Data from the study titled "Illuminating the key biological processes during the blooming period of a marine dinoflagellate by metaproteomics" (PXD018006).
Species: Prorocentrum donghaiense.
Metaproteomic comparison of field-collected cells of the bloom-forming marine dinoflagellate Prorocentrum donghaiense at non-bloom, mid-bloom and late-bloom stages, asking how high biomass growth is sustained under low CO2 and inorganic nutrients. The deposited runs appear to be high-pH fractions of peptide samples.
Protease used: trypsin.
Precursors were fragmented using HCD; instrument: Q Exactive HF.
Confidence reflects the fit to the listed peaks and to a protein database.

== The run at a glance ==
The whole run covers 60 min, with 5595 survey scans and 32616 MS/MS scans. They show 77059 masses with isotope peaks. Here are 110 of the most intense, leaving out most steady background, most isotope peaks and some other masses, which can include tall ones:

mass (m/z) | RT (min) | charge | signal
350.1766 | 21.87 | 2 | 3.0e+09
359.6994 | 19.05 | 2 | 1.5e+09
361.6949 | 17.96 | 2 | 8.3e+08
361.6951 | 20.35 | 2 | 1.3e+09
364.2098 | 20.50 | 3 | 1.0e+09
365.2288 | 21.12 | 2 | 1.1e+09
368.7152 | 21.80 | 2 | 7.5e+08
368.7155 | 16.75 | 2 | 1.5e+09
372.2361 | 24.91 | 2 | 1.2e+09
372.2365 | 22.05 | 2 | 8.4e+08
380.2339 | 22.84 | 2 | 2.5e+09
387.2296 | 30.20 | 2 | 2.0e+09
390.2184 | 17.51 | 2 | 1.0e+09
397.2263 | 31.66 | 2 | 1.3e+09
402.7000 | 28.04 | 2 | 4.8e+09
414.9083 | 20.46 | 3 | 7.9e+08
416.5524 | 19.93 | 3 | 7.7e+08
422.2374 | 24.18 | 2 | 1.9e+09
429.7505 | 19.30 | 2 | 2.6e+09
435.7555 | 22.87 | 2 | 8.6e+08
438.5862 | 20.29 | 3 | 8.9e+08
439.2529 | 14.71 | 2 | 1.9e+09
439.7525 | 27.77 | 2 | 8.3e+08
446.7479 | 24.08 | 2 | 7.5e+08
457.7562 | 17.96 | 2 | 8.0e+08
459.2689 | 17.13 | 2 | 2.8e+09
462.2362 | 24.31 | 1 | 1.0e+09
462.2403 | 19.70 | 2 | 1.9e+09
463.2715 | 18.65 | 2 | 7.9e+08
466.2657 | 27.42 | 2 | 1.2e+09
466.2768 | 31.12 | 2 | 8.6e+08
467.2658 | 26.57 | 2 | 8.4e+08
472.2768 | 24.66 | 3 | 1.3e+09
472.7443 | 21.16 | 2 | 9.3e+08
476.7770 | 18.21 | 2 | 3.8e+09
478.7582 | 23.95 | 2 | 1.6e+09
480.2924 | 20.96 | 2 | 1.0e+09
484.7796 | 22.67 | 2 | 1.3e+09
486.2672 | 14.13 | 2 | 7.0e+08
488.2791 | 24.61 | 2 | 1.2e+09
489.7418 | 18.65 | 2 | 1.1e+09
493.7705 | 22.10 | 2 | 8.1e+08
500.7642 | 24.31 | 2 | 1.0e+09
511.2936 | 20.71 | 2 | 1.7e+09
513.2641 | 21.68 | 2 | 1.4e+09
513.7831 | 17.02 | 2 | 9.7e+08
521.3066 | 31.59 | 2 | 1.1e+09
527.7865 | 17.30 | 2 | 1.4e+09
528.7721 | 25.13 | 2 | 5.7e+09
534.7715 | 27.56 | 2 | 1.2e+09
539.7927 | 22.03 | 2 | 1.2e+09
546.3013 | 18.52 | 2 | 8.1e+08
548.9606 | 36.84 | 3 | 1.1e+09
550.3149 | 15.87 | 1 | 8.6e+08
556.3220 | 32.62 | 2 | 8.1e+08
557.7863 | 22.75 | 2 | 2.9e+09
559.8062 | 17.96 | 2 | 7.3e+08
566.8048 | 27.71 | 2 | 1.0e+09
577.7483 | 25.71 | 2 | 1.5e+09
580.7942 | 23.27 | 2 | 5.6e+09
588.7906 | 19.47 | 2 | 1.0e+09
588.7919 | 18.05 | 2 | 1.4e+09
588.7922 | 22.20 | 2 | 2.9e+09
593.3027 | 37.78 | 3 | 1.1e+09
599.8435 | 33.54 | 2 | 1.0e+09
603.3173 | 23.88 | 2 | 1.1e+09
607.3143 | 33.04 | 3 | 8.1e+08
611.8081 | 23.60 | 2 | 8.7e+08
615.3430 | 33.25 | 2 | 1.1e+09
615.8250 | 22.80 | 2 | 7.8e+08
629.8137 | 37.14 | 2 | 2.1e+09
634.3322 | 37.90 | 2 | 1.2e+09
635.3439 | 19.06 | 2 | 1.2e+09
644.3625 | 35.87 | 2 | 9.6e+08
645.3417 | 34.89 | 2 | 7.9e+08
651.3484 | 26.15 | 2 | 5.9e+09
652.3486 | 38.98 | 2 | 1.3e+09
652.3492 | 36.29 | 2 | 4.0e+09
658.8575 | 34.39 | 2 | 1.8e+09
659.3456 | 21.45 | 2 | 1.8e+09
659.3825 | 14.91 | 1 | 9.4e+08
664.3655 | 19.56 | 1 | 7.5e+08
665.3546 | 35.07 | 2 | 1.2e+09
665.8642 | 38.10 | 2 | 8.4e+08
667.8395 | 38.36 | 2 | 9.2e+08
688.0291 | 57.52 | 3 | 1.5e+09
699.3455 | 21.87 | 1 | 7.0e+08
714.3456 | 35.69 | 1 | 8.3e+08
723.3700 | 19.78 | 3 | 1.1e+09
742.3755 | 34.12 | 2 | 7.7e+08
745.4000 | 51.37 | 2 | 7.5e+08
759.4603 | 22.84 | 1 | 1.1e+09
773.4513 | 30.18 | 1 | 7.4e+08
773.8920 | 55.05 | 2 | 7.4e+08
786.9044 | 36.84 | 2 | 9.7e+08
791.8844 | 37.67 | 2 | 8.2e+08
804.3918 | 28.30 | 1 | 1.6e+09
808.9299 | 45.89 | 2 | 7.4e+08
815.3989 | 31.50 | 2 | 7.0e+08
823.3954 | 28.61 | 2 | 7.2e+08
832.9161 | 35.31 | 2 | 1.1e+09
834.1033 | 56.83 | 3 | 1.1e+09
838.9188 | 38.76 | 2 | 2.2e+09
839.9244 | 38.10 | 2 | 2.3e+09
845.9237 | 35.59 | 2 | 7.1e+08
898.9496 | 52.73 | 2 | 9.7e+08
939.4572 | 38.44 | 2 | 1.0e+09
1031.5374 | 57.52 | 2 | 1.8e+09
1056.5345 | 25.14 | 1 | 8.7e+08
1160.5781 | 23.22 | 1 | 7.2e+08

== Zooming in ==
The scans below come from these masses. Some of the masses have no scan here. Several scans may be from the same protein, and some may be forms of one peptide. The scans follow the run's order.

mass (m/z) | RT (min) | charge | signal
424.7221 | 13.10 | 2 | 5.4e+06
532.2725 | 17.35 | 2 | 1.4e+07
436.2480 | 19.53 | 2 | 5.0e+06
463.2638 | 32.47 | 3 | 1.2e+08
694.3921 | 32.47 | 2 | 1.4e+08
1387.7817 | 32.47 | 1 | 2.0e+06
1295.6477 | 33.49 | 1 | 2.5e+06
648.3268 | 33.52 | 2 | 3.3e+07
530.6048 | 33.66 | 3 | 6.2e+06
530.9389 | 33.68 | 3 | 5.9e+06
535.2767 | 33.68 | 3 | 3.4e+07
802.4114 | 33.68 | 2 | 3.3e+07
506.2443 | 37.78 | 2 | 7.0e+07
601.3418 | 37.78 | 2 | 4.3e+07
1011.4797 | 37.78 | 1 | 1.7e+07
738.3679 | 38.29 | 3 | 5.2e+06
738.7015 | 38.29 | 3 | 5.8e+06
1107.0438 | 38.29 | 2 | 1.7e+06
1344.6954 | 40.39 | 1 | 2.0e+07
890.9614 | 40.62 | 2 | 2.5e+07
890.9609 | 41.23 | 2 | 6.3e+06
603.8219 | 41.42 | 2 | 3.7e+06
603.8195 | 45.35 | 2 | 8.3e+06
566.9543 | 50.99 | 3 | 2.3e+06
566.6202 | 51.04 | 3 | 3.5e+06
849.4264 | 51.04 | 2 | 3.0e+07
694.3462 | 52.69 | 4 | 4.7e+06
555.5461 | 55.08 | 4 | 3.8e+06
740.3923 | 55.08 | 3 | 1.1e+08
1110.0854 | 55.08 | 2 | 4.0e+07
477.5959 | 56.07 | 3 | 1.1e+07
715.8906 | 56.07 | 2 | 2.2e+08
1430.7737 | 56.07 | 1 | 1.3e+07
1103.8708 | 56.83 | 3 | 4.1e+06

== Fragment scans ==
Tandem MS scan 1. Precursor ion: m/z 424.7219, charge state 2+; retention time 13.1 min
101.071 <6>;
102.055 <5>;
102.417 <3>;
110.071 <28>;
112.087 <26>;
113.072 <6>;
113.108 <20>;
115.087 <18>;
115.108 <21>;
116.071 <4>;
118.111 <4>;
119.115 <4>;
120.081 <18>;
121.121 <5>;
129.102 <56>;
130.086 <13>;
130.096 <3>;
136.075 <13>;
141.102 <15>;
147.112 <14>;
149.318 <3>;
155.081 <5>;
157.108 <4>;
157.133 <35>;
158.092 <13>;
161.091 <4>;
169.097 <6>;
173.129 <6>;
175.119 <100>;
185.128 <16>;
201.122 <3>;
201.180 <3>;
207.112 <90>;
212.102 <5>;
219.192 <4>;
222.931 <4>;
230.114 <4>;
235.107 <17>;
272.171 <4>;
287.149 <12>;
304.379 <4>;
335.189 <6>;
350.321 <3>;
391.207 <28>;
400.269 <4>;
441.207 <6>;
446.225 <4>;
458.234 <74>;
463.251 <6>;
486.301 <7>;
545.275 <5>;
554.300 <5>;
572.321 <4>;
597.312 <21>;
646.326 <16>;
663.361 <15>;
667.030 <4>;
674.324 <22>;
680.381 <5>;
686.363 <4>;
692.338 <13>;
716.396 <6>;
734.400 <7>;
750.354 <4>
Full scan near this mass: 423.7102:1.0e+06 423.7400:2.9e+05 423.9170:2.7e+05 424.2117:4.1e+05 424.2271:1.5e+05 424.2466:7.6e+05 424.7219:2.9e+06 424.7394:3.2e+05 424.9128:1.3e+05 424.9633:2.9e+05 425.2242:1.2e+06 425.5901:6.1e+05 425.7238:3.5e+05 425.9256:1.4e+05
Best candidate: RYAPGER 0.90
Identified fragments: [(175.119, "y1"), (458.234, "y4"), (692.338, "y6"), (391.207, "b3"), (674.324, "b6"), (157.108, "y1-H2O"), (158.092, "y1-NH3"), (441.207, "y4-NH3"), (646.326, "a6"), (102.055, "imm. E"), (112.087, "imm. R-NH3"), (136.075, "imm. Y")]

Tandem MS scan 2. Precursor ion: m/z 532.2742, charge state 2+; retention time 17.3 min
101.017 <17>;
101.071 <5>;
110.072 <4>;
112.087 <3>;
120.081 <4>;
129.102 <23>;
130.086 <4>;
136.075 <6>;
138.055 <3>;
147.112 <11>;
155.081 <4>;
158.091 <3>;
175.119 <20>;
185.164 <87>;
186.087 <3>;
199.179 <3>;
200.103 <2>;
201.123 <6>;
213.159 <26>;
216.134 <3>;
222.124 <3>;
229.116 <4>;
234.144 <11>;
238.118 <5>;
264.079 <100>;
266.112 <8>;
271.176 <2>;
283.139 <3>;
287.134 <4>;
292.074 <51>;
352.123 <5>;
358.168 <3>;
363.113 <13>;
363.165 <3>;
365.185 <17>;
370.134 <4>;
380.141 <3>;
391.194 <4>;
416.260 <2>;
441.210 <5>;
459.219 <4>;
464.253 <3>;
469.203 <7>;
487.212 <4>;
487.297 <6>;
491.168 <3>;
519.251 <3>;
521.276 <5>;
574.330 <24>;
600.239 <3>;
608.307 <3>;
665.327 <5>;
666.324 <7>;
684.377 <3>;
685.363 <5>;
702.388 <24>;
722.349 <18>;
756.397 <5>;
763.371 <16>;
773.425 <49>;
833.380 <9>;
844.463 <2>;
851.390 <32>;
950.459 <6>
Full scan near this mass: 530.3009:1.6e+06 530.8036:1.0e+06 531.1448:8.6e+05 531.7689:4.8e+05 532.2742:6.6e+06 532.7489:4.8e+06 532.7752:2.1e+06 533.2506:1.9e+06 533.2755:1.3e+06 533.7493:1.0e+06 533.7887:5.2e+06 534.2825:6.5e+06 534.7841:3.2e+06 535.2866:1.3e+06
Best candidate: IVEGGSGVMSK 0.99
Identified fragments: [(147.112, "y1"), (234.144, "y2"), (365.185, "y3"), (464.253, "y4"), (521.276, "y5"), (608.307, "y6"), (665.327, "y7"), (722.349, "y8"), (851.390, "y9"), (950.459, "y10"), (213.159, "b2"), (129.102, "y1-H2O"), (130.086, "y1-NH3"), (216.134, "y2-H2O"), (833.380, "y9-H2O"), (185.164, "a2")]

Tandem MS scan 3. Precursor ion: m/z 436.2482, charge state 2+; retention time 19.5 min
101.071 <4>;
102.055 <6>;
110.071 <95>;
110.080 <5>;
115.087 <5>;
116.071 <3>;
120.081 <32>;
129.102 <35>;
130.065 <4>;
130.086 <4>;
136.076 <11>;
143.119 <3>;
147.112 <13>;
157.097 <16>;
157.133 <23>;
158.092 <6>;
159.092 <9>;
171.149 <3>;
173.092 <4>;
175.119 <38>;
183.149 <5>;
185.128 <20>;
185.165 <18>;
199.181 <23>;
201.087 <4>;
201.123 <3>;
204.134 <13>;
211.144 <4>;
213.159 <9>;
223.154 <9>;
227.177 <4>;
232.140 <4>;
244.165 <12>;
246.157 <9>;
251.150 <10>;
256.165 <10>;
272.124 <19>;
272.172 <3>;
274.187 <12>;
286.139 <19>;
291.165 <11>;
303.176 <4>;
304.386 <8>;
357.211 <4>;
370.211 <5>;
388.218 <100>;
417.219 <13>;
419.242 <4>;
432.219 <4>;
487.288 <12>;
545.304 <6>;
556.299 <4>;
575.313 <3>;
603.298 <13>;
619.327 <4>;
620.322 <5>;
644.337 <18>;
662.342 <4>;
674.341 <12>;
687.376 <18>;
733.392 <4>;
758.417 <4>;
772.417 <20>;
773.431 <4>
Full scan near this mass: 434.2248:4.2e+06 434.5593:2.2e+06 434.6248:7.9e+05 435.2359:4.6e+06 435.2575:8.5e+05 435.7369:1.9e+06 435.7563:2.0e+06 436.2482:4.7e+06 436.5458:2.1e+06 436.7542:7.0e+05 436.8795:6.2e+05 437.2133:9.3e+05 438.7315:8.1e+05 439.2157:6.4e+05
Best candidate: VGDLVPSGK 0.99
Identified fragments: [(147.112, "y1"), (204.134, "y2"), (291.165, "y3"), (388.218, "y4"), (487.288, "y5"), (772.417, "y8"), (157.097, "b2"), (272.124, "b3"), (130.086, "y1-NH3"), (370.211, "y4-H2O"), (129.102, "a2"), (286.139, "GDL internal")]

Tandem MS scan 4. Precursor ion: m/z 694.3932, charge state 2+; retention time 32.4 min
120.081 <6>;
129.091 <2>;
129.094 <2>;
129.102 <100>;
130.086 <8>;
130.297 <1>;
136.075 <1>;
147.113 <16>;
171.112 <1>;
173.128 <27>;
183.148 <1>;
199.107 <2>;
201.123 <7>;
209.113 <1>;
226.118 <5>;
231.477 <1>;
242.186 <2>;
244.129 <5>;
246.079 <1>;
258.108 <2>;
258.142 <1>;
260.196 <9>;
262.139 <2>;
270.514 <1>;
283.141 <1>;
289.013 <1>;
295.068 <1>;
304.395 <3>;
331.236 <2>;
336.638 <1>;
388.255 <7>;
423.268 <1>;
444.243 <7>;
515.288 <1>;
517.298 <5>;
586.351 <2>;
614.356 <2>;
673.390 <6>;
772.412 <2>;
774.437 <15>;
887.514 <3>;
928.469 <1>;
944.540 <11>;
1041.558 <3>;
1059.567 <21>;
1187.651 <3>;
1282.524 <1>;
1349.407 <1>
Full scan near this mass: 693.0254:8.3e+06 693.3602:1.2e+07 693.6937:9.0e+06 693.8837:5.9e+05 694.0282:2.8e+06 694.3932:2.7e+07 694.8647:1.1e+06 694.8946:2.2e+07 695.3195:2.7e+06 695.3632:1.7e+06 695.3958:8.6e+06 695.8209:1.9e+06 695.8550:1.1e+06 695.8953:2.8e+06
Best candidate: SLKDGISGVEAALK 0.99
Identified fragments: [(147.113, "y1"), (260.196, "y2"), (331.236, "y3"), (774.437, "y8"), (887.514, "y9"), (944.540, "y10"), (1059.567, "y11"), (1187.651, "y12"), (201.123, "b2"), (444.243, "b4"), (614.356, "b6"), (129.102, "y1-H2O"), (130.086, "y1-NH3"), (242.186, "y2-H2O"), (1041.558, "y11-H2O"), (173.128, "a2"), (171.112, "GI internal"), (244.129, "KD internal")]

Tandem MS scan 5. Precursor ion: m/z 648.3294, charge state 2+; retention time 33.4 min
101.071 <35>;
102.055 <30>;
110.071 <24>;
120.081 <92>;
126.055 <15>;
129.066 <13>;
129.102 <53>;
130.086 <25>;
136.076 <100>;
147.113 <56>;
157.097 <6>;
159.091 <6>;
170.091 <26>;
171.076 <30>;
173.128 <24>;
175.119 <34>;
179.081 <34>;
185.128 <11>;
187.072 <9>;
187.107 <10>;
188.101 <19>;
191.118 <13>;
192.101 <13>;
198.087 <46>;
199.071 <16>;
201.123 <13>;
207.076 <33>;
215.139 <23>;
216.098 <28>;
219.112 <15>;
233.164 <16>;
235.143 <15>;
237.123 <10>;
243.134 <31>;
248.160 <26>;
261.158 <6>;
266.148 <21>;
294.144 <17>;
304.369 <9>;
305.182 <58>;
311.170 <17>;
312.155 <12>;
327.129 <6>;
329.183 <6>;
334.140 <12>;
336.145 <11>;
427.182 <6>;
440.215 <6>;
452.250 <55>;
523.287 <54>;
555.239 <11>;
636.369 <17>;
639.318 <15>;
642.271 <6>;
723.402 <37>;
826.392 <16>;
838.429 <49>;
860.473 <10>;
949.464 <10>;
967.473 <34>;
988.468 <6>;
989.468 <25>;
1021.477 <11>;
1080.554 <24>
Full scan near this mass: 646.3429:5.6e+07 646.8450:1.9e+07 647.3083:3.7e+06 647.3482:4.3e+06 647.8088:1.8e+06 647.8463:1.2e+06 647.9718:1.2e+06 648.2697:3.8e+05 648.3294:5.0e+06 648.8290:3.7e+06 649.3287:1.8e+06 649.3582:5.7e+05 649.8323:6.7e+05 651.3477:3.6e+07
Best candidate: QSLEDSIAFGTK 0.99
Identified fragments: [(147.113, "y1"), (248.160, "y2"), (305.182, "y3"), (452.250, "y4"), (523.287, "y5"), (636.369, "y6"), (723.402, "y7"), (838.429, "y8"), (967.473, "y9"), (1080.554, "y10"), (216.098, "b2"), (329.183, "b3"), (129.102, "y1-H2O"), (130.086, "y1-NH3"), (949.464, "y9-H2O"), (198.087, "b2-H2O"), (199.071, "b2-NH3"), (311.170, "b3-H2O"), (312.155, "b3-NH3"), (440.215, "b4-H2O"), (555.239, "b5-H2O"), (642.271, "b6-H2O"), (826.392, "b8-H2O"), (101.071, "a1"), (188.101, "a2"), (639.318, "parent-H2O(2+)"), (173.128, "SL-CO internal"), (185.128, "IA internal"), (191.118, "AF-CO internal"), (201.123, "SL internal"), (215.139, "LE-CO internal"), (219.112, "AF internal"), (243.134, "LE internal"), (102.055, "imm. E"), (120.081, "imm. F")]

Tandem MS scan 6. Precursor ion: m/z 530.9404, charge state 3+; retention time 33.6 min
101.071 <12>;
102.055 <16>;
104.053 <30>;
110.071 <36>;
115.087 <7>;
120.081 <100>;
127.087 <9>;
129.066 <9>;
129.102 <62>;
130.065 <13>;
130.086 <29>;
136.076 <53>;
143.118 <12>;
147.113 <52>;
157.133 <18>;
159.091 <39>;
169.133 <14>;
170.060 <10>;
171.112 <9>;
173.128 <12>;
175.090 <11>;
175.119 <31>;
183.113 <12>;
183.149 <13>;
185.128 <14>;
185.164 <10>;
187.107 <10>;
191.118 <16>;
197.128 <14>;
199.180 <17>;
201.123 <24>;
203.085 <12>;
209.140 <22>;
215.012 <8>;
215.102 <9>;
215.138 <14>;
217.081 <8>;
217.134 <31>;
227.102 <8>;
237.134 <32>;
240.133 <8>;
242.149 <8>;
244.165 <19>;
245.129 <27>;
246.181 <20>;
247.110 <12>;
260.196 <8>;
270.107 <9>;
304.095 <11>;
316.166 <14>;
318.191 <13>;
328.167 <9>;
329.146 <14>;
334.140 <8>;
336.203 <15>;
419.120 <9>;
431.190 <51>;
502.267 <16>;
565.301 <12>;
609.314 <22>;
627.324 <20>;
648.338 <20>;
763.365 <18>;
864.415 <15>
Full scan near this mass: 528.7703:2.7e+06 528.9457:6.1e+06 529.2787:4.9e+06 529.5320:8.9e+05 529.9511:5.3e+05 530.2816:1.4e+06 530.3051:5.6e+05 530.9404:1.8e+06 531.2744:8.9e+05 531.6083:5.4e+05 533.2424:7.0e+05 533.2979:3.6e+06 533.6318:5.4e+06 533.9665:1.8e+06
Best candidate: HVVFGSVSEGMDVVK selected as M+1 0.99
Identified fragments: [(147.113, "y1"), (246.181, "y2"), (173.128, "y3(2+)"), (648.338, "y6"), (864.415, "y8"), (237.134, "b2"), (336.203, "b3"), (627.324, "b6"), (129.102, "y1-H2O"), (130.086, "y1-NH3"), (318.191, "b3-H2O"), (609.314, "b6-H2O"), (209.140, "a2"), (304.095, "GMD internal"), (102.055, "imm. E"), (104.053, "imm. M"), (110.071, "imm. H"), (120.081, "imm. F")]

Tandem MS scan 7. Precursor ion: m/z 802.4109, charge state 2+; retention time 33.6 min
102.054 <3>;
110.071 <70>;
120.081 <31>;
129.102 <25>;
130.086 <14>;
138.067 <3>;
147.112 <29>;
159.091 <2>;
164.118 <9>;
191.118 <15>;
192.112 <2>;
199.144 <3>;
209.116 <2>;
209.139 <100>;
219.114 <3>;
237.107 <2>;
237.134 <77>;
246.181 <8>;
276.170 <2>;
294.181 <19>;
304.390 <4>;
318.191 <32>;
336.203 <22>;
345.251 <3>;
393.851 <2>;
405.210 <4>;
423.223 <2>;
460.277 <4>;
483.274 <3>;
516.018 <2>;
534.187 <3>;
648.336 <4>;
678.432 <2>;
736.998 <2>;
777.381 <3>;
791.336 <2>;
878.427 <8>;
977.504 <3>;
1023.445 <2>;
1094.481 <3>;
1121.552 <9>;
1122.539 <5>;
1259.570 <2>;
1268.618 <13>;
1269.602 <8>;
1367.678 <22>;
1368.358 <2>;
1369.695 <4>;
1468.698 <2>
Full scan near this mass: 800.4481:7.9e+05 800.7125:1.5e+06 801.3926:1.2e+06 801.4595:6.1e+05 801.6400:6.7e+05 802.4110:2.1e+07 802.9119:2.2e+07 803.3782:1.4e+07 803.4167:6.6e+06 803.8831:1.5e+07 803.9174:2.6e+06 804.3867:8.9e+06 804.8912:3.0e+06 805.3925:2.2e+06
Best candidate: HVVFGSVTEGMDVVK 0.99
Identified fragments: [(147.112, "y1"), (246.181, "y2"), (345.251, "y3"), (460.277, "y4"), (648.336, "y6"), (777.381, "y7"), (878.427, "y8"), (977.504, "y9"), (1121.552, "y11"), (1268.618, "y12"), (1367.678, "y13"), (237.134, "b2"), (336.203, "b3"), (483.274, "b4"), (1259.570, "b12"), (129.102, "y1-H2O"), (130.086, "y1-NH3"), (318.191, "b3-H2O"), (209.139, "a2"), (199.144, "VV internal"), (102.054, "imm. E"), (110.071, "imm. H"), (120.081, "imm. F")]

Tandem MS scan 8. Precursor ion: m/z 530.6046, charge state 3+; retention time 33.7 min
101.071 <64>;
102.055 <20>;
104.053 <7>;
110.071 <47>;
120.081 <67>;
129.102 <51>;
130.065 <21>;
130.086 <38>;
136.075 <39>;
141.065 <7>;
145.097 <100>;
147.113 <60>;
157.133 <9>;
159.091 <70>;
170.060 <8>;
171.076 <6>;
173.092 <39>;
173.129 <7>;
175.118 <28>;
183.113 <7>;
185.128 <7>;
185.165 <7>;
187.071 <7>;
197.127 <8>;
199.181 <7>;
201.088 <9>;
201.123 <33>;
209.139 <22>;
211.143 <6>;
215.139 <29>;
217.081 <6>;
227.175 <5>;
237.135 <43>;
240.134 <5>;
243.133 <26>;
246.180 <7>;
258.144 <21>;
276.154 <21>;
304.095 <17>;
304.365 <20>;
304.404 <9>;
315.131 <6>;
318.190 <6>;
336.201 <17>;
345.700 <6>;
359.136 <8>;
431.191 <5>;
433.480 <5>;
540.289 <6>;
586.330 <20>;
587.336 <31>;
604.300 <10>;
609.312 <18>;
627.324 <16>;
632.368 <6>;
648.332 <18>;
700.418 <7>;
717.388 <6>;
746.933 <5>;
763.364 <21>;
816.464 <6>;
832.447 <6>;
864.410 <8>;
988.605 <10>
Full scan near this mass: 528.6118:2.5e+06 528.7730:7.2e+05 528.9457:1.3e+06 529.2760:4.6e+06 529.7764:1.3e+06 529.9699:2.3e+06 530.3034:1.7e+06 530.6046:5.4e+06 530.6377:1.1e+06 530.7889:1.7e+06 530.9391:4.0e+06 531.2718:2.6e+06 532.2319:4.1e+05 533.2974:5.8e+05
Best candidate: HVVFGSVSEGMDVVK 0.99
Identified fragments: [(147.113, "y1"), (246.180, "y2"), (173.129, "y3(2+)"), (648.332, "y6"), (864.410, "y8"), (237.135, "b2"), (336.201, "b3"), (540.289, "b5"), (627.324, "b6"), (129.102, "y1-H2O"), (130.086, "y1-NH3"), (318.190, "b3-H2O"), (609.312, "b6-H2O"), (209.139, "a2"), (304.095, "GMD internal"), (102.055, "imm. E"), (104.053, "imm. M"), (110.071, "imm. H"), (120.081, "imm. F")]

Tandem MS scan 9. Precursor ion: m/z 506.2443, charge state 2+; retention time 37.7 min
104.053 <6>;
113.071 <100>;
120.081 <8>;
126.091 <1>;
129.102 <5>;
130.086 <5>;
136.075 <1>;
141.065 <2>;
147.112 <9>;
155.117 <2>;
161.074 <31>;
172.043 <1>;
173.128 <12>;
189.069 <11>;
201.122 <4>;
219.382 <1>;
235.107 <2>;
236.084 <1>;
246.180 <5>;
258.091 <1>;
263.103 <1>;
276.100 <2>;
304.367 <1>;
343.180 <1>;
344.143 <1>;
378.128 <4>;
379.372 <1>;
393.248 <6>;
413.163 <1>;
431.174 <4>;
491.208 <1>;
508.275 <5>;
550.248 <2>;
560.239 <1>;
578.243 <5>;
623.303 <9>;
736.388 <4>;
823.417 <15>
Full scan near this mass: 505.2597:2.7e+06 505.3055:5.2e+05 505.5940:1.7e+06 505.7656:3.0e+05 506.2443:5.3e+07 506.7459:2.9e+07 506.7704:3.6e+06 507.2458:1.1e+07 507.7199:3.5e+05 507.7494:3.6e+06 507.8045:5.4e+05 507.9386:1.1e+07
Best candidate: GMSIDDFVK 0.99
Identified fragments: [(147.112, "y1"), (246.180, "y2"), (393.248, "y3"), (508.275, "y4"), (623.303, "y5"), (736.388, "y6"), (823.417, "y7"), (189.069, "b2"), (276.100, "b3"), (129.102, "y1-H2O"), (130.086, "y1-NH3"), (258.091, "b3-H2O"), (161.074, "a2"), (173.128, "SI-CO internal"), (201.122, "SI internal"), (235.107, "DF-CO internal"), (263.103, "DF internal"), (344.143, "IDD internal"), (378.128, "DDF internal"), (431.174, "SIDD internal"), (104.053, "imm. M"), (120.081, "imm. F")]

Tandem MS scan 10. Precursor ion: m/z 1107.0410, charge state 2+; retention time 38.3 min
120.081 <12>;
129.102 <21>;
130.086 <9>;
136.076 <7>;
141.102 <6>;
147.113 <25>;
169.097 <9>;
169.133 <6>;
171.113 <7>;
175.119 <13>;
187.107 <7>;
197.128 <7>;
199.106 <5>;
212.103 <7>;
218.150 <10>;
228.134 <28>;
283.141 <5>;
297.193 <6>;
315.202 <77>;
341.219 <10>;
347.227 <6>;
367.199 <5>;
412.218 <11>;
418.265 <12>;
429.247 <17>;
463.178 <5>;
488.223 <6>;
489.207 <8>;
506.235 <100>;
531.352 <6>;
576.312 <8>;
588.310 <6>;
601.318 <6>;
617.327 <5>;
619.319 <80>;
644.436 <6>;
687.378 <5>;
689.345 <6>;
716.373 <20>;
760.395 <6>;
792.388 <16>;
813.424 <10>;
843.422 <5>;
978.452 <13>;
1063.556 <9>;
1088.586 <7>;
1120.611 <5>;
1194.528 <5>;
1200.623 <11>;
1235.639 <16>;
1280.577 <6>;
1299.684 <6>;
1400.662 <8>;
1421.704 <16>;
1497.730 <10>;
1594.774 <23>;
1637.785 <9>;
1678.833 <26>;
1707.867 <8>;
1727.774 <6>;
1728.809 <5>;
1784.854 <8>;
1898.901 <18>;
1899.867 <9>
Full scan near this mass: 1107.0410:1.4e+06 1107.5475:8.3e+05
Best candidate: RSFDIPPPPIDADSEFNPAK 0.90
Identified fragments: [(147.113, "y1"), (218.150, "y2"), (315.202, "y3"), (429.247, "y4"), (576.312, "y5"), (792.388, "y7"), (978.452, "y9"), (1400.662, "y13"), (1497.730, "y14"), (1594.774, "y15"), (1707.867, "y16"), (506.235, "b4"), (619.319, "b5"), (716.373, "b6"), (813.424, "b7"), (1120.611, "b10"), (1235.639, "b11"), (1421.704, "b13"), (1637.785, "b15"), (1784.854, "b16"), (1898.901, "b17"), (129.102, "y1-H2O"), (130.086, "y1-NH3"), (297.193, "y3-H2O"), (412.218, "y4-NH3"), (488.223, "b4-H2O"), (489.207, "b4-NH3"), (141.102, "PA-CO internal"), (169.097, "PA internal"), (212.103, "NP internal"), (283.141, "NPA internal"), (617.327, "PPPPID internal"), (120.081, "imm. F")]

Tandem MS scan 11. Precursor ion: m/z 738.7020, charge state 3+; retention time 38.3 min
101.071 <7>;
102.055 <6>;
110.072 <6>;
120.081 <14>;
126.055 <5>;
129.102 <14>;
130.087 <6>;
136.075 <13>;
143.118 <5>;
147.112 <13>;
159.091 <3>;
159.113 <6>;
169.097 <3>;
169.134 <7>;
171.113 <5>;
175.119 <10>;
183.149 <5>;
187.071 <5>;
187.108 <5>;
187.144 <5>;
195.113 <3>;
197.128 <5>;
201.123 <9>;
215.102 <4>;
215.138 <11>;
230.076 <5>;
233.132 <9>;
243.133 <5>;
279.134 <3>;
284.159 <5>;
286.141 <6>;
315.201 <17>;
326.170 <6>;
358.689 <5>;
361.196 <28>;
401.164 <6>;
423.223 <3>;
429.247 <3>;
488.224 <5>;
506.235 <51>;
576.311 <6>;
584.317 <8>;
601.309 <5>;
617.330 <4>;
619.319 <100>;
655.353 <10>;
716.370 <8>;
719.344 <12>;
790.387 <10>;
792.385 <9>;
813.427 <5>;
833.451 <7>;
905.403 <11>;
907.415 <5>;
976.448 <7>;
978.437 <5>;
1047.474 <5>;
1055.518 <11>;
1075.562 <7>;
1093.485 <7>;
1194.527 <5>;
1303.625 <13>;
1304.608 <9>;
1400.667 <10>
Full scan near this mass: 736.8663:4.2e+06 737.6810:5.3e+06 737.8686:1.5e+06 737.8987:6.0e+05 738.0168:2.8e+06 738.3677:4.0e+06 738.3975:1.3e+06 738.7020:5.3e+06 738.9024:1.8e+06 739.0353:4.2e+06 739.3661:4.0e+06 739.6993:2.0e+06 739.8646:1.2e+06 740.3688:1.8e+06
Best candidate: RSFDIPPPPIDADSEFNPAK selected as M+1 0.99
Identified fragments: [(147.112, "y1"), (315.201, "y3"), (429.247, "y4"), (576.311, "y5"), (792.385, "y7"), (907.415, "y8"), (1093.485, "y10"), (1303.625, "y12"), (1400.667, "y13"), (506.235, "b4"), (619.319, "b5"), (716.370, "b6"), (358.689, "b6(2+)"), (813.427, "b7"), (129.102, "y1-H2O"), (130.087, "y1-NH3"), (201.123, "y2-NH3"), (488.224, "b4-H2O"), (601.309, "b5-H2O"), (169.097, "PA internal"), (187.071, "DA internal"), (195.113, "PP internal"), (326.170, "DIP internal"), (423.223, "DIPP internal"), (617.330, "PPPPID internal"), (102.055, "imm. E"), (120.081, "imm. F")]

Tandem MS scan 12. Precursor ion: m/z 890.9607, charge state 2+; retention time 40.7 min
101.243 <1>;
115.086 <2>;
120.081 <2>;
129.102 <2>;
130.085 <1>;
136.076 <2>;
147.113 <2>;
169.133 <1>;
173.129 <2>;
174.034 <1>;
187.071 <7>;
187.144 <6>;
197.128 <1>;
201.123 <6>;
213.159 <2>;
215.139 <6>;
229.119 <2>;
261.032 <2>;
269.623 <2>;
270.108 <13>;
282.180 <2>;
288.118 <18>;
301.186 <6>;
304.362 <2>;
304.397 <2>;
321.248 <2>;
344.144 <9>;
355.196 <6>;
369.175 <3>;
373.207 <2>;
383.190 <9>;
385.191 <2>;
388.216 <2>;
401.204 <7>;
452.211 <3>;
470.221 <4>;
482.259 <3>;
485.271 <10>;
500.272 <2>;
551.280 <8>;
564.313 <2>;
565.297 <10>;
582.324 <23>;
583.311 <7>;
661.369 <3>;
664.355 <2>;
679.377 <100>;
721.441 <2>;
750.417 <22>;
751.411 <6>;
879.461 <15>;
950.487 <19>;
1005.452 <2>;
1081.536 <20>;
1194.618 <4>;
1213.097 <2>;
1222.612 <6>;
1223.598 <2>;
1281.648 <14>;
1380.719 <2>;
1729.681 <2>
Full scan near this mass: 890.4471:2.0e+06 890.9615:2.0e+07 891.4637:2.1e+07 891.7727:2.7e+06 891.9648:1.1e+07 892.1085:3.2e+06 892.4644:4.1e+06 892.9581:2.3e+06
Best candidate: GETIVSLMAEAPPPSGPK 0.99
Identified fragments: [(147.113, "y1"), (301.186, "y3"), (388.216, "y4"), (485.271, "y5"), (582.324, "y6"), (679.377, "y7"), (750.417, "y8"), (879.461, "y9"), (950.487, "y10"), (1081.536, "y11"), (1194.618, "y12"), (1281.648, "y13"), (1380.719, "y14"), (187.071, "b2"), (288.118, "b3"), (401.204, "b4"), (500.272, "b5"), (129.102, "y1-H2O"), (130.085, "y1-NH3"), (564.313, "y6-H2O"), (565.297, "y6-NH3"), (661.369, "y7-H2O"), (270.108, "b3-H2O"), (383.190, "b4-H2O"), (482.259, "b5-H2O"), (373.207, "a4"), (173.129, "SL-CO internal"), (187.144, "TI-CO internal"), (197.128, "TI-H2O internal"), (201.123, "SL internal"), (213.159, "IV internal"), (215.139, "TI internal"), (369.175, "AEAP internal")]

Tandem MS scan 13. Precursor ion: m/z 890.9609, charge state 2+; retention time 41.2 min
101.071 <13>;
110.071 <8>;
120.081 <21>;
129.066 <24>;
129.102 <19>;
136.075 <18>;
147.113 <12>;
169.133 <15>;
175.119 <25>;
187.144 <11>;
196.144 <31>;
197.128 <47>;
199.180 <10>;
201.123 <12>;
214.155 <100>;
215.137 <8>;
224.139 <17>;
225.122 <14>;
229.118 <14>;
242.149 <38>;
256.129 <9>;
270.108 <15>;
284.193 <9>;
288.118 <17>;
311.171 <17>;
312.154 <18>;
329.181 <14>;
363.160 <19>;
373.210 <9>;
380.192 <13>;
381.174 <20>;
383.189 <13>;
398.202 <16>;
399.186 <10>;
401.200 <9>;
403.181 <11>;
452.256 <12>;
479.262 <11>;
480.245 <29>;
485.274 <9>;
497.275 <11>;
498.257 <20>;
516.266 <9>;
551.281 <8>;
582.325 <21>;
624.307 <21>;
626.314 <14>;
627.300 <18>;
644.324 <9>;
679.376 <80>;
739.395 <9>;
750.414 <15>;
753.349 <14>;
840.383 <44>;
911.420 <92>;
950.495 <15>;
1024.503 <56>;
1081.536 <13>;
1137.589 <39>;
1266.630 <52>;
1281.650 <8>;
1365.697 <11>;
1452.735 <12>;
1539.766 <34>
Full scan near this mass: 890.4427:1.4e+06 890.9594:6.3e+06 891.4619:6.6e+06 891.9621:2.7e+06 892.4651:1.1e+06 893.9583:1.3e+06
Same precursor as scan 12. The peaks in common include that scan's y1, y5, y6, y7, y8, y10, y11 and y13.
Best candidate: GETIVSLMAEAPPPSGPK 0.99
Identified fragments: [(147.113, "y1"), (485.274, "y5"), (582.325, "y6"), (679.376, "y7"), (750.414, "y8"), (950.495, "y10"), (1081.536, "y11"), (1281.650, "y13"), (288.118, "b3"), (401.200, "b4"), (129.102, "y1-H2O"), (270.108, "b3-H2O"), (383.189, "b4-H2O"), (373.210, "a4")]

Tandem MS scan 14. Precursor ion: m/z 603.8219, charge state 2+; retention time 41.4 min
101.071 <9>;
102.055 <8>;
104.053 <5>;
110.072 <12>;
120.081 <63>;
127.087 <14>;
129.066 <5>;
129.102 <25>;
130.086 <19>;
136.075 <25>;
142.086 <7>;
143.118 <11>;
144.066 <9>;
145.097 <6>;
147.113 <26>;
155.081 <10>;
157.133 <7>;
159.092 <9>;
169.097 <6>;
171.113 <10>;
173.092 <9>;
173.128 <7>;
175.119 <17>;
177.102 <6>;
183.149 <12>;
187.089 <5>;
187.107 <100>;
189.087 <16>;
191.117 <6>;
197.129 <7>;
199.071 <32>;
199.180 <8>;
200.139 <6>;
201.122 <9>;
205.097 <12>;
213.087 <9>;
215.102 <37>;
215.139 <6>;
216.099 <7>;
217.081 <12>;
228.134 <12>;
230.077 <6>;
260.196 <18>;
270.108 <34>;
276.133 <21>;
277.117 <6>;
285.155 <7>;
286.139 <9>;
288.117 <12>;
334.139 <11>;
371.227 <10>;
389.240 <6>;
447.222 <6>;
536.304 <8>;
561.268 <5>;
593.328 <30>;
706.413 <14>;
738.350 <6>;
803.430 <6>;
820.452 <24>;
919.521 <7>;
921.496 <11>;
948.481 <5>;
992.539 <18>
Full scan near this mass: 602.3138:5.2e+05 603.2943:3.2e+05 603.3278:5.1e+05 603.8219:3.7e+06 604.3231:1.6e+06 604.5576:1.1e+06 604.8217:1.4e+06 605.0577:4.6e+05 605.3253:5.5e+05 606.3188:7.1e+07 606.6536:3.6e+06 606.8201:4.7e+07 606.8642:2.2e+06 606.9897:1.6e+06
Best candidate: DTAVNLGFEIK 0.99
Identified fragments: [(147.113, "y1"), (260.196, "y2"), (389.240, "y3"), (536.304, "y4"), (593.328, "y5"), (706.413, "y6"), (820.452, "y7"), (919.521, "y8"), (217.081, "b2"), (288.117, "b3"), (129.102, "y1-H2O"), (130.086, "y1-NH3"), (371.227, "y3-H2O"), (803.430, "y7-NH3"), (199.071, "b2-H2O"), (270.108, "b3-H2O"), (189.087, "a2"), (285.155, "AVN internal"), (334.139, "GFE internal"), (447.222, "LGFE internal"), (102.055, "imm. E"), (120.081, "imm. F")]

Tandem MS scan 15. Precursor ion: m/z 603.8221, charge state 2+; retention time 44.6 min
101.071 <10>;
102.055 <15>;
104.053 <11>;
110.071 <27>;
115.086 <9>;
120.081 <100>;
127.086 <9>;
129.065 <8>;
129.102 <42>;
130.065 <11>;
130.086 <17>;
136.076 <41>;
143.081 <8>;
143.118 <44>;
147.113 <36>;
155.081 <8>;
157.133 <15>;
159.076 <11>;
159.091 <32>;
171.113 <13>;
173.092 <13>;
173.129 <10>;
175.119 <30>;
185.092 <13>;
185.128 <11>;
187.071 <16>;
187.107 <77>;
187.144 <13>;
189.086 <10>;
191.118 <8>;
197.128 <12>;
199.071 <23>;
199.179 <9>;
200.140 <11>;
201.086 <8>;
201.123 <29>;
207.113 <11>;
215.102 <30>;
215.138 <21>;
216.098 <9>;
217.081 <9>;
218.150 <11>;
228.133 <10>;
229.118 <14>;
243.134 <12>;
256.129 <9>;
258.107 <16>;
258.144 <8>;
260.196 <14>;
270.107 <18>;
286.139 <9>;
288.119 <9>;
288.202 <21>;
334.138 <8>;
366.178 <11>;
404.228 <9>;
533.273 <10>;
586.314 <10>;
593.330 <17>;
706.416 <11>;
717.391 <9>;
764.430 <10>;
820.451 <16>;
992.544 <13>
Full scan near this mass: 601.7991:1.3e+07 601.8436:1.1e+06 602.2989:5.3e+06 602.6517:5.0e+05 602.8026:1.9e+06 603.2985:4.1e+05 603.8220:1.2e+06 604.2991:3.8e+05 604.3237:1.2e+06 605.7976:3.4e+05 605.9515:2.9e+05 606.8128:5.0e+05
The same precursor as scan 14, but 3 min later. Recurring here: scan 14's b2, b3, y1, y2, y5, y6 and y7.
Best candidate: DTAVNLGFEIK 0.99
Identified fragments: [(147.113, "y1"), (260.196, "y2"), (593.330, "y5"), (706.416, "y6"), (820.451, "y7"), (217.081, "b2"), (288.119, "b3"), (129.102, "y1-H2O"), (130.086, "y1-NH3"), (199.071, "b2-H2O"), (270.107, "b3-H2O"), (189.086, "a2"), (334.138, "GFE internal"), (102.055, "imm. E"), (120.081, "imm. F")]

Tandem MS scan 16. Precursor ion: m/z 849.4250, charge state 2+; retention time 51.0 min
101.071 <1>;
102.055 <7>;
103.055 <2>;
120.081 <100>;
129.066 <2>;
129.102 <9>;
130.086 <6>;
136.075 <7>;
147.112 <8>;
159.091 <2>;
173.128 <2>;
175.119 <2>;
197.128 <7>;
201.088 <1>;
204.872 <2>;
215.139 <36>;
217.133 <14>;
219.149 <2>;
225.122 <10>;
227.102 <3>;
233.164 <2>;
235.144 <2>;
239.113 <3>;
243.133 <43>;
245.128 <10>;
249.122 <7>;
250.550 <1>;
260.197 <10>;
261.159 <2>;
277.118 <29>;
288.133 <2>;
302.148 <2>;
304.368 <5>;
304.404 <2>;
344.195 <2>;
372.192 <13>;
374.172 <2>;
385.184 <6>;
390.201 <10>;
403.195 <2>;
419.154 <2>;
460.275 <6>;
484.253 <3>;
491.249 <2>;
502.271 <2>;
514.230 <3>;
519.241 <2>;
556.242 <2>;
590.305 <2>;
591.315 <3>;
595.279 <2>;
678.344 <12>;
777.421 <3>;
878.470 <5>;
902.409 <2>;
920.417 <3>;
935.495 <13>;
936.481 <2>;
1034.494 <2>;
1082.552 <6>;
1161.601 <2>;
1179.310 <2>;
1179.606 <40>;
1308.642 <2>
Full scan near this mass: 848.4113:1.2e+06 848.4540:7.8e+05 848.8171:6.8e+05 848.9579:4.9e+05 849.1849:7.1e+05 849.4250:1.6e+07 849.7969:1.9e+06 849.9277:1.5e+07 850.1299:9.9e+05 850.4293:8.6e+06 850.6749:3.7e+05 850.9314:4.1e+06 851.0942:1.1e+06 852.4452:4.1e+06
Best candidate: ELFEPFGTVSMAEIK 0.99
Identified fragments: [(147.112, "y1"), (260.197, "y2"), (460.275, "y4"), (591.315, "y5"), (678.344, "y6"), (777.421, "y7"), (878.470, "y8"), (1082.552, "y10"), (1179.606, "y11"), (590.305, "y11(2+)"), (1308.642, "y12"), (243.133, "b2"), (390.201, "b3"), (519.241, "b4"), (129.102, "y1-H2O"), (130.086, "y1-NH3"), (1161.601, "y11-H2O"), (225.122, "b2-H2O"), (372.192, "b3-H2O"), (102.055, "a1"), (215.139, "a2"), (491.249, "a4"), (201.088, "AE internal"), (217.133, "PF-CO internal"), (227.102, "EP internal"), (233.164, "LF-CO internal"), (245.128, "PF internal"), (249.122, "FE-CO internal"), (261.159, "LF internal"), (277.118, "FE internal"), (302.148, "PFG internal"), (374.172, "FEP internal"), (403.195, "PFGT internal"), (120.081, "imm. F")]

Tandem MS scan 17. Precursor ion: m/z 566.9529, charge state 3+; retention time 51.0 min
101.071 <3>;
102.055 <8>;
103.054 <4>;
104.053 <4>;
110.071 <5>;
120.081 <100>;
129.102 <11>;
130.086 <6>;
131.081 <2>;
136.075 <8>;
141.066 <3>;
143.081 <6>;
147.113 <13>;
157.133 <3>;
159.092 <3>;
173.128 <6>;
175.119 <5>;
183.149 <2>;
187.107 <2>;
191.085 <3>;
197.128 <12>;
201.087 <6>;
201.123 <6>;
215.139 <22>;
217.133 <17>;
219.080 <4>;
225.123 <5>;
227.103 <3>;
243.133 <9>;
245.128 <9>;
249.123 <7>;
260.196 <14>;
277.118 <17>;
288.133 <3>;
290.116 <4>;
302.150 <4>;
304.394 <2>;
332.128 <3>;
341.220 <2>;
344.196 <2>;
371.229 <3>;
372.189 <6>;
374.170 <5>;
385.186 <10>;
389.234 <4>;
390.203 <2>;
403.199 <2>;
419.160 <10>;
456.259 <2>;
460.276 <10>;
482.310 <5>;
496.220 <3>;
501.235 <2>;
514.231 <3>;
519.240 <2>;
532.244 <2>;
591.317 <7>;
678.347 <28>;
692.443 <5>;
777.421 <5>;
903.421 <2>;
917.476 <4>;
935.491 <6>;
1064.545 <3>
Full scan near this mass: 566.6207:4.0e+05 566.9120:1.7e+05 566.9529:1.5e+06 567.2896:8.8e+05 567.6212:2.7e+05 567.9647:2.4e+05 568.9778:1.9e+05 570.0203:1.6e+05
Best candidate: ELFEPFGTVSMAEIK selected as M+1 0.99
Identified fragments: [(147.113, "y1"), (260.196, "y2"), (389.234, "y3"), (460.276, "y4"), (591.317, "y5"), (678.347, "y6"), (777.421, "y7"), (935.491, "y9"), (243.133, "b2"), (390.203, "b3"), (519.240, "b4"), (129.102, "y1-H2O"), (130.086, "y1-NH3"), (371.229, "y3-H2O"), (917.476, "y9-H2O"), (1064.545, "y10-H2O"), (225.123, "b2-H2O"), (372.189, "b3-H2O"), (501.235, "b4-H2O"), (903.421, "b8-H2O"), (102.055, "a1"), (215.139, "a2"), (173.128, "TV-CO internal"), (187.107, "VS internal"), (191.085, "SM-CO internal"), (201.087, "AE internal"), (201.123, "TV internal"), (217.133, "PF-CO internal"), (219.080, "SM internal"), (227.103, "EP internal"), (245.128, "PF internal"), (249.123, "FE-CO internal"), (277.118, "FE internal"), (290.116, "SMA internal"), (302.150, "PFG internal"), (332.128, "MAE internal"), (374.170, "FEP internal"), (403.199, "PFGT internal"), (419.160, "SMAE internal"), (104.053, "imm. M"), (120.081, "imm. F")]

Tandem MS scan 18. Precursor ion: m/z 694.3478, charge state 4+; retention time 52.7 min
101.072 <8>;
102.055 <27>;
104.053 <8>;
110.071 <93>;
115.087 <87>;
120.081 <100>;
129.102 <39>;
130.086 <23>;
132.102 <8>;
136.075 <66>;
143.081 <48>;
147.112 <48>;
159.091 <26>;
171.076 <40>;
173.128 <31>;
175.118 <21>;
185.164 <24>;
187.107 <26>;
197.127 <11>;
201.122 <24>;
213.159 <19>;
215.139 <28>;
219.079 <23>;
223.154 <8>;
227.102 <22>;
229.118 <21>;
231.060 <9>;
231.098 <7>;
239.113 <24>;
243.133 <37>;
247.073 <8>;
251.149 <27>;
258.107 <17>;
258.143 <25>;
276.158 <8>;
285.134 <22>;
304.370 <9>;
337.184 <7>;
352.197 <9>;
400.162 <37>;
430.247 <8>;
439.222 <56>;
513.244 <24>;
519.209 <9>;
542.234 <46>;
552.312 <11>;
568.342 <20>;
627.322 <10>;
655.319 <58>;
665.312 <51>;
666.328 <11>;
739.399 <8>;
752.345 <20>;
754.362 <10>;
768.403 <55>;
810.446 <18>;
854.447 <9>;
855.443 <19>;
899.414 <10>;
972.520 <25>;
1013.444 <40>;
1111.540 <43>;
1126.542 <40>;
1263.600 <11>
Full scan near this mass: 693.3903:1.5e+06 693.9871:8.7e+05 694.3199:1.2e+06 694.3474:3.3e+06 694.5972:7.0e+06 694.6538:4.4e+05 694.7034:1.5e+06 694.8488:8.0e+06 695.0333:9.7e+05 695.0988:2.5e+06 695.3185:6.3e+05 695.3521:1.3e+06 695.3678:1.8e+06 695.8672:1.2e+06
Best candidate: AADFHILLDDVSITHLNFSPEYEK 0.99
Identified fragments: [(147.112, "y1"), (276.158, "y2"), (439.222, "y3"), (665.312, "y5"), (752.345, "y6"), (899.414, "y7"), (1126.542, "y9"), (1263.600, "y10"), (143.081, "b2"), (258.107, "b3"), (542.234, "b5"), (655.319, "b6"), (768.403, "b7"), (1111.540, "b10"), (129.102, "y1-H2O"), (130.086, "y1-NH3"), (258.143, "y2-H2O"), (115.087, "a2"), (627.322, "a6"), (173.128, "SI-CO internal"), (187.107, "VS internal"), (197.127, "IT-H2O internal"), (201.122, "SI internal"), (215.139, "IT internal"), (223.154, "HI-CO internal"), (227.102, "PE internal"), (229.118, "LD internal"), (231.060, "DD internal"), (239.113, "TH internal"), (251.149, "HI internal"), (285.134, "FH internal"), (352.197, "ITH internal"), (400.162, "DFH internal"), (513.244, "DFHI internal"), (519.209, "PEYE internal"), (102.055, "imm. E"), (110.071, "imm. H"), (120.081, "imm. F"), (136.075, "imm. Y")]

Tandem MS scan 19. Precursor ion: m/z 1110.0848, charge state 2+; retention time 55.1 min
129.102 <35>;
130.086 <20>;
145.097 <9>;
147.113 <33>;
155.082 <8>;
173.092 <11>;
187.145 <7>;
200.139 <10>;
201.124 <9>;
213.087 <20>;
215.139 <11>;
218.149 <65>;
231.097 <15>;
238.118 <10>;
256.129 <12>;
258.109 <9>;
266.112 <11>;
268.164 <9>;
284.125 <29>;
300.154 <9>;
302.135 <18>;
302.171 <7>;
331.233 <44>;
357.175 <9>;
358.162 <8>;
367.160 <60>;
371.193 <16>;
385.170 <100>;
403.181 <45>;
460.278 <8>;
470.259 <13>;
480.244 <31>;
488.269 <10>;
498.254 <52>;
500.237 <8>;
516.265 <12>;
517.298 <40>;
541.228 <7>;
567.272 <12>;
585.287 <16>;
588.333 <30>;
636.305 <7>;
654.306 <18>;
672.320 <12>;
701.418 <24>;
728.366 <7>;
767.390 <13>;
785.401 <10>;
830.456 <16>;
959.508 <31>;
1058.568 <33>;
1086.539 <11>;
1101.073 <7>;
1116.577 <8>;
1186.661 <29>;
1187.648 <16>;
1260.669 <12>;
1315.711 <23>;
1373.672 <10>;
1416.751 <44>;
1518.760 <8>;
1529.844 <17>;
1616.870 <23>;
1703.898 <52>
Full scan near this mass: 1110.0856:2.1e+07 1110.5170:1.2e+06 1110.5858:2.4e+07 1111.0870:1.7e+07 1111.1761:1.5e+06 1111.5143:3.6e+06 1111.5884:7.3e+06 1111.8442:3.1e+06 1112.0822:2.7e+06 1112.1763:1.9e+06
Best candidate: EIASISSLTEKTEELAGQ[Deamidated]IAK 0.90
Identified fragments: [(147.113, "y1"), (218.149, "y2"), (331.233, "y3"), (460.278, "y4"), (517.298, "y5"), (588.333, "y6"), (701.418, "y7"), (830.456, "y8"), (959.508, "y9"), (1260.669, "b12"), (1518.760, "b14"), (129.102, "y1-H2O"), (130.086, "y1-NH3"), (200.139, "y2-H2O"), (201.124, "y2-NH3"), (215.139, "a2"), (1101.073, "parent-H2O(2+)"), (258.109, "AGQ[Deamidated] internal"), (300.154, "GQ[Deamidated]I internal"), (302.171, "SLT internal"), (371.193, "ELAG internal")]

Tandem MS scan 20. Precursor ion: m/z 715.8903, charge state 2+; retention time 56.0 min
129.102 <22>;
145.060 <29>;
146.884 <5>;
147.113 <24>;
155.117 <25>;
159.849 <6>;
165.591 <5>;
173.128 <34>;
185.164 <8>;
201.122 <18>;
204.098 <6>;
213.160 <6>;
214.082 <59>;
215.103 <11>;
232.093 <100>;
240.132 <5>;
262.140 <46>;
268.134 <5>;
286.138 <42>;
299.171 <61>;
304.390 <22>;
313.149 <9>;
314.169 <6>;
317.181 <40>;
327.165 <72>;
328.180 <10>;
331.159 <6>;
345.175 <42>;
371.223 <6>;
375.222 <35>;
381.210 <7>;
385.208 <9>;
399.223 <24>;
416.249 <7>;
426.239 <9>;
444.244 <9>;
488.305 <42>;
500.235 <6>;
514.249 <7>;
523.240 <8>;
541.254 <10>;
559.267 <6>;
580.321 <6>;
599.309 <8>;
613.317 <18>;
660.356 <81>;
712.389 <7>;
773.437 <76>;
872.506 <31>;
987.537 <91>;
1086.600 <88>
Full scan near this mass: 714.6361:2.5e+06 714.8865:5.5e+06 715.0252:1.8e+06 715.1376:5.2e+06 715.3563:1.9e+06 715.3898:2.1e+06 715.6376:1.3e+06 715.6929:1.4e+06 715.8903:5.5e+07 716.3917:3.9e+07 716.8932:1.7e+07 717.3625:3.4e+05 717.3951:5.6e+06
Best candidate: SGSIVDVLGDLLDK 0.99
Identified fragments: [(147.113, "y1"), (262.140, "y2"), (375.222, "y3"), (488.305, "y4"), (660.356, "y6"), (773.437, "y7"), (872.506, "y8"), (987.537, "y9"), (1086.600, "y10"), (145.060, "b2"), (232.093, "b3"), (345.175, "b4"), (444.244, "b5"), (559.267, "b6"), (129.102, "y1-H2O"), (214.082, "b3-H2O"), (327.165, "b4-H2O"), (541.254, "b6-H2O"), (204.098, "a3"), (317.181, "a4"), (416.249, "a5"), (173.128, "SI-CO internal"), (185.164, "IV-CO internal"), (201.122, "SI internal"), (213.160, "IV internal"), (215.103, "VD internal"), (286.138, "LGD internal"), (314.169, "VDV internal"), (385.208, "DVLG internal"), (399.223, "LGDL internal")]

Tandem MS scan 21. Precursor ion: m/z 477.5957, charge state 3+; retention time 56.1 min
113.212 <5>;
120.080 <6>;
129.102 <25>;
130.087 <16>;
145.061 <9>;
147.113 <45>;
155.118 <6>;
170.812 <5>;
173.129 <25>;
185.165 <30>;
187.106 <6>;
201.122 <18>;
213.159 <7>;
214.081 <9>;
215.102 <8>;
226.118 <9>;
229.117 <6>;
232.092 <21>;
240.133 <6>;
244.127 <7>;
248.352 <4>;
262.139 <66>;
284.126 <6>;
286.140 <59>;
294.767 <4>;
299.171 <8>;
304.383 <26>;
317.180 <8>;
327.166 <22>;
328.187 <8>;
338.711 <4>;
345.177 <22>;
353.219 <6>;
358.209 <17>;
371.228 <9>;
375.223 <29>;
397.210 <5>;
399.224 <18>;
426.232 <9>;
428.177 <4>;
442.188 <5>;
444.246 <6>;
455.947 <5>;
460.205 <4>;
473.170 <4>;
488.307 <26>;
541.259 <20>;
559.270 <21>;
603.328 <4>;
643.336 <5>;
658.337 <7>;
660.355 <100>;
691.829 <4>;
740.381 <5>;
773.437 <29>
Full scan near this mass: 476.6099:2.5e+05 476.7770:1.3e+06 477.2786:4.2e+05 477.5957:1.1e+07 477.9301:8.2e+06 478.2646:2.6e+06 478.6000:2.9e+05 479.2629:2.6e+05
The same neutral mass as scan 20, in a different charge state and at about the same time. The peaks in common include that scan's b5, b6, y1, y2, y3, y4, y6 and y7.
Best candidate: SGSIVDVLGDLLDK 0.99
Identified fragments: [(147.113, "y1"), (262.139, "y2"), (375.223, "y3"), (488.307, "y4"), (603.328, "y5"), (660.355, "y6"), (773.437, "y7"), (145.061, "b2"), (232.092, "b3"), (345.177, "b4"), (444.246, "b5"), (559.270, "b6"), (658.337, "b7"), (129.102, "y1-H2O"), (130.087, "y1-NH3"), (244.127, "y2-H2O"), (214.081, "b3-H2O"), (327.166, "b4-H2O"), (426.232, "b5-H2O"), (541.259, "b6-H2O"), (317.180, "a4"), (173.129, "SI-CO internal"), (185.165, "IV-CO internal"), (187.106, "VD-CO internal"), (201.122, "SI internal"), (213.159, "IV internal"), (215.102, "VD internal"), (229.117, "DL internal"), (286.140, "LGD internal"), (328.187, "IVD internal"), (399.224, "LGDL internal")]

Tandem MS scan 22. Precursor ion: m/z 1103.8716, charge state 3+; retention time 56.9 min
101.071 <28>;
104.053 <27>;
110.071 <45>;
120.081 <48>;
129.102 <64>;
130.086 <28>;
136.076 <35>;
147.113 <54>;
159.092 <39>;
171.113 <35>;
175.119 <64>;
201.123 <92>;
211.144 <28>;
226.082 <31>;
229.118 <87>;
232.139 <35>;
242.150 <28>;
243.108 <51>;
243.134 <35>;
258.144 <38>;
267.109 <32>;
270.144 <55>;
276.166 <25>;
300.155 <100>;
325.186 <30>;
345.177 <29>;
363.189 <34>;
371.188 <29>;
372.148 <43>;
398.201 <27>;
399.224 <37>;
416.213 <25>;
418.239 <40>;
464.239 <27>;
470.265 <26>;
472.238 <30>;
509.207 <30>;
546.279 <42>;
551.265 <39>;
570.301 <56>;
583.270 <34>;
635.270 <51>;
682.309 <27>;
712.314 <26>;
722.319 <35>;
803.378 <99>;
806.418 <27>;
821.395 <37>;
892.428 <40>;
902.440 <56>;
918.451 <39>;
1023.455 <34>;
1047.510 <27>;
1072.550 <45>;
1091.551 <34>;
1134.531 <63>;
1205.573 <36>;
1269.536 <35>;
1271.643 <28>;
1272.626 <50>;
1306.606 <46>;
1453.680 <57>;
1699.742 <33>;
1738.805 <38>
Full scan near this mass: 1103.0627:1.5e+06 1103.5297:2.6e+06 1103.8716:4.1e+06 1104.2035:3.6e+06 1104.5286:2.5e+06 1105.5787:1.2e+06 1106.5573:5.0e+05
Best candidate: SSLGATTFPLVMEHVDAVFTASEEEIEAATR selected as M+1 0.90
Identified fragments: [(175.119, "y1"), (276.166, "y2"), (418.239, "y4"), (918.451, "y8"), (1047.510, "y9"), (1134.531, "y10"), (1205.573, "y11"), (1306.606, "y12"), (1453.680, "y13"), (1738.805, "y16"), (1272.626, "y23(2+)"), (345.177, "b4"), (416.213, "b5"), (803.378, "y15-H2O(2+)"), (270.144, "b3-H2O"), (398.201, "b5-H2O"), (242.150, "LGA internal"), (258.144, "SLG internal"), (104.053, "imm. M"), (110.071, "imm. H"), (120.081, "imm. F")]

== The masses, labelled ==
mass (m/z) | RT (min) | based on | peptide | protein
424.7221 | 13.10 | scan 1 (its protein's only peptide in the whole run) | RYAPGER | Fe2OG dioxygenase domain-containing protein (A0ABN9SBG5) (rests on one peptide)
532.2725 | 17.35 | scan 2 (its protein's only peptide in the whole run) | IVEGGSGVMSK | Kinesin motor domain-containing protein (A0ABN9WXK1) (rests on one peptide)
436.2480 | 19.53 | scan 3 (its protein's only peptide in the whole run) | VGDLVPSGK | Uncharacterized protein (A0ABN9UT28) (rests on one peptide)
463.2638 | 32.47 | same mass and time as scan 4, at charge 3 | SLKDGISGVEAALK | Uncharacterized protein (A0ABN9TTR1)
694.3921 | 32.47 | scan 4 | SLKDGISGVEAALK | Uncharacterized protein (A0ABN9TTR1)
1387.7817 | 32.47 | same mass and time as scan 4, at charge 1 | SLKDGISGVEAALK | Uncharacterized protein (A0ABN9TTR1)
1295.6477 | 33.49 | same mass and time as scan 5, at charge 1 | QSLEDSIAFGTK | Uncharacterized protein (A0ABN9TTR1)
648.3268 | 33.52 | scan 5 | QSLEDSIAFGTK | Uncharacterized protein (A0ABN9TTR1)
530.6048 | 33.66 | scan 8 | HVVFGSVSEGMDVVK | a variant or close relative of Peptidyl-prolyl cis-trans isomerase (A0ABN9QIH5)
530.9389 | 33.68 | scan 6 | HVVFGSVSEGMDVVK selected as M+1 | a variant or close relative of Peptidyl-prolyl cis-trans isomerase (A0ABN9QIH5)
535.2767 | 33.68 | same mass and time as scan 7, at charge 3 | HVVFGSVTEGMDVVK | Peptidyl-prolyl cis-trans isomerase (A0ABN9QIH5)
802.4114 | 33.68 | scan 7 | HVVFGSVTEGMDVVK | Peptidyl-prolyl cis-trans isomerase (A0ABN9QIH5)
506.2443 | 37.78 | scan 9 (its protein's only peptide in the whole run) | GMSIDDFVK | Uncharacterized protein (A0ABN9SJ47) (rests on one peptide)
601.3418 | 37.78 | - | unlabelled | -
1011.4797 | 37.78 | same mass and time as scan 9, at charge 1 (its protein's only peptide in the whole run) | GMSIDDFVK | Uncharacterized protein (A0ABN9SJ47) (rests on one peptide)
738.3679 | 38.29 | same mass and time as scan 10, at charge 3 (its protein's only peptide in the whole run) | RSFDIPPPPIDADSEFNPAK | phosphoglycerate mutase (2,3-diphosphoglycerate-dependent) (A0ABN9REB1) (rests on one peptide)
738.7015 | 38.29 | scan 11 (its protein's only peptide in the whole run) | RSFDIPPPPIDADSEFNPAK selected as M+1 | phosphoglycerate mutase (2,3-diphosphoglycerate-dependent) (A0ABN9REB1) (rests on one peptide)
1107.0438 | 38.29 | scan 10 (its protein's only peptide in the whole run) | RSFDIPPPPIDADSEFNPAK | phosphoglycerate mutase (2,3-diphosphoglycerate-dependent) (A0ABN9REB1) (rests on one peptide)
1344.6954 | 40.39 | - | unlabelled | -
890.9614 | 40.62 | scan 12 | GETIVSLMAEAPPPSGPK | Sm protein B (A0ABN9SFZ9)
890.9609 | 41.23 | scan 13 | GETIVSLMAEAPPPSGPK | Sm protein B (A0ABN9SFZ9)
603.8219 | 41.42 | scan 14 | DTAVNLGFEIK | Uncharacterized protein (A0ABN9TTR1)
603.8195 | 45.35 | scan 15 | DTAVNLGFEIK | Uncharacterized protein (A0ABN9TTR1)
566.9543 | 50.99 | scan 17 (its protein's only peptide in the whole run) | ELFEPFGTVSMAEIK selected as M+1 | RRM domain-containing protein (A0ABN9PKU2) (rests on one peptide)
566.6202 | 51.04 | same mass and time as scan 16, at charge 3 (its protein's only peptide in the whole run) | ELFEPFGTVSMAEIK | RRM domain-containing protein (A0ABN9PKU2) (rests on one peptide)
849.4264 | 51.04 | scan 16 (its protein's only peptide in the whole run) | ELFEPFGTVSMAEIK | RRM domain-containing protein (A0ABN9PKU2) (rests on one peptide)
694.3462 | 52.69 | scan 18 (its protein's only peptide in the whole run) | AADFHILLDDVSITHLNFSPEYEK | Prohibitin (A0ABN9WCF9) (rests on one peptide)
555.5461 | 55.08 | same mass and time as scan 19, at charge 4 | EIASISSLTEKTEELAGQ[Deamidated]IAK | Uncharacterized protein (A0ABN9TTR1)
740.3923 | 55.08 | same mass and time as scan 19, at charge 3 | EIASISSLTEKTEELAGQ[Deamidated]IAK | Uncharacterized protein (A0ABN9TTR1)
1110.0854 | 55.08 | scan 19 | EIASISSLTEKTEELAGQ[Deamidated]IAK | Uncharacterized protein (A0ABN9TTR1)
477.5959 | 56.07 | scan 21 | SGSIVDVLGDLLDK | Uncharacterized protein (A0ABN9TTR1)
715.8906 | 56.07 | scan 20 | SGSIVDVLGDLLDK | Uncharacterized protein (A0ABN9TTR1)
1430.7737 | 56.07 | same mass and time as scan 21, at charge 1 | SGSIVDVLGDLLDK | Uncharacterized protein (A0ABN9TTR1)
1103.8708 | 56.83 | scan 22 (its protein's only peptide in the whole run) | SSLGATTFPLVMEHVDAVFTASEEEIEAATR selected as M+1 | Tryptophan synthase beta chain-like PALP domain-containing protein (A0ABN9QQN2) (rests on one peptide)

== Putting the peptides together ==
- Scans 4, 5, 14, 15, 19, 20 and 21: 5 peptides of Uncharacterized protein (PCOR1329_LOCUS41944, A0ABN9TTR1, Prorocentrum cordatum). These scans cover residues 109-119, 135-155, 265-278, 302-313 and 560-573 of its 714 residues.
- Scans 6, 7 and 8: 2 peptides of Peptidyl-prolyl cis-trans isomerase (PCOR1329_LOCUS10682, A0ABN9QIH5, Prorocentrum cordatum) or of its close relatives.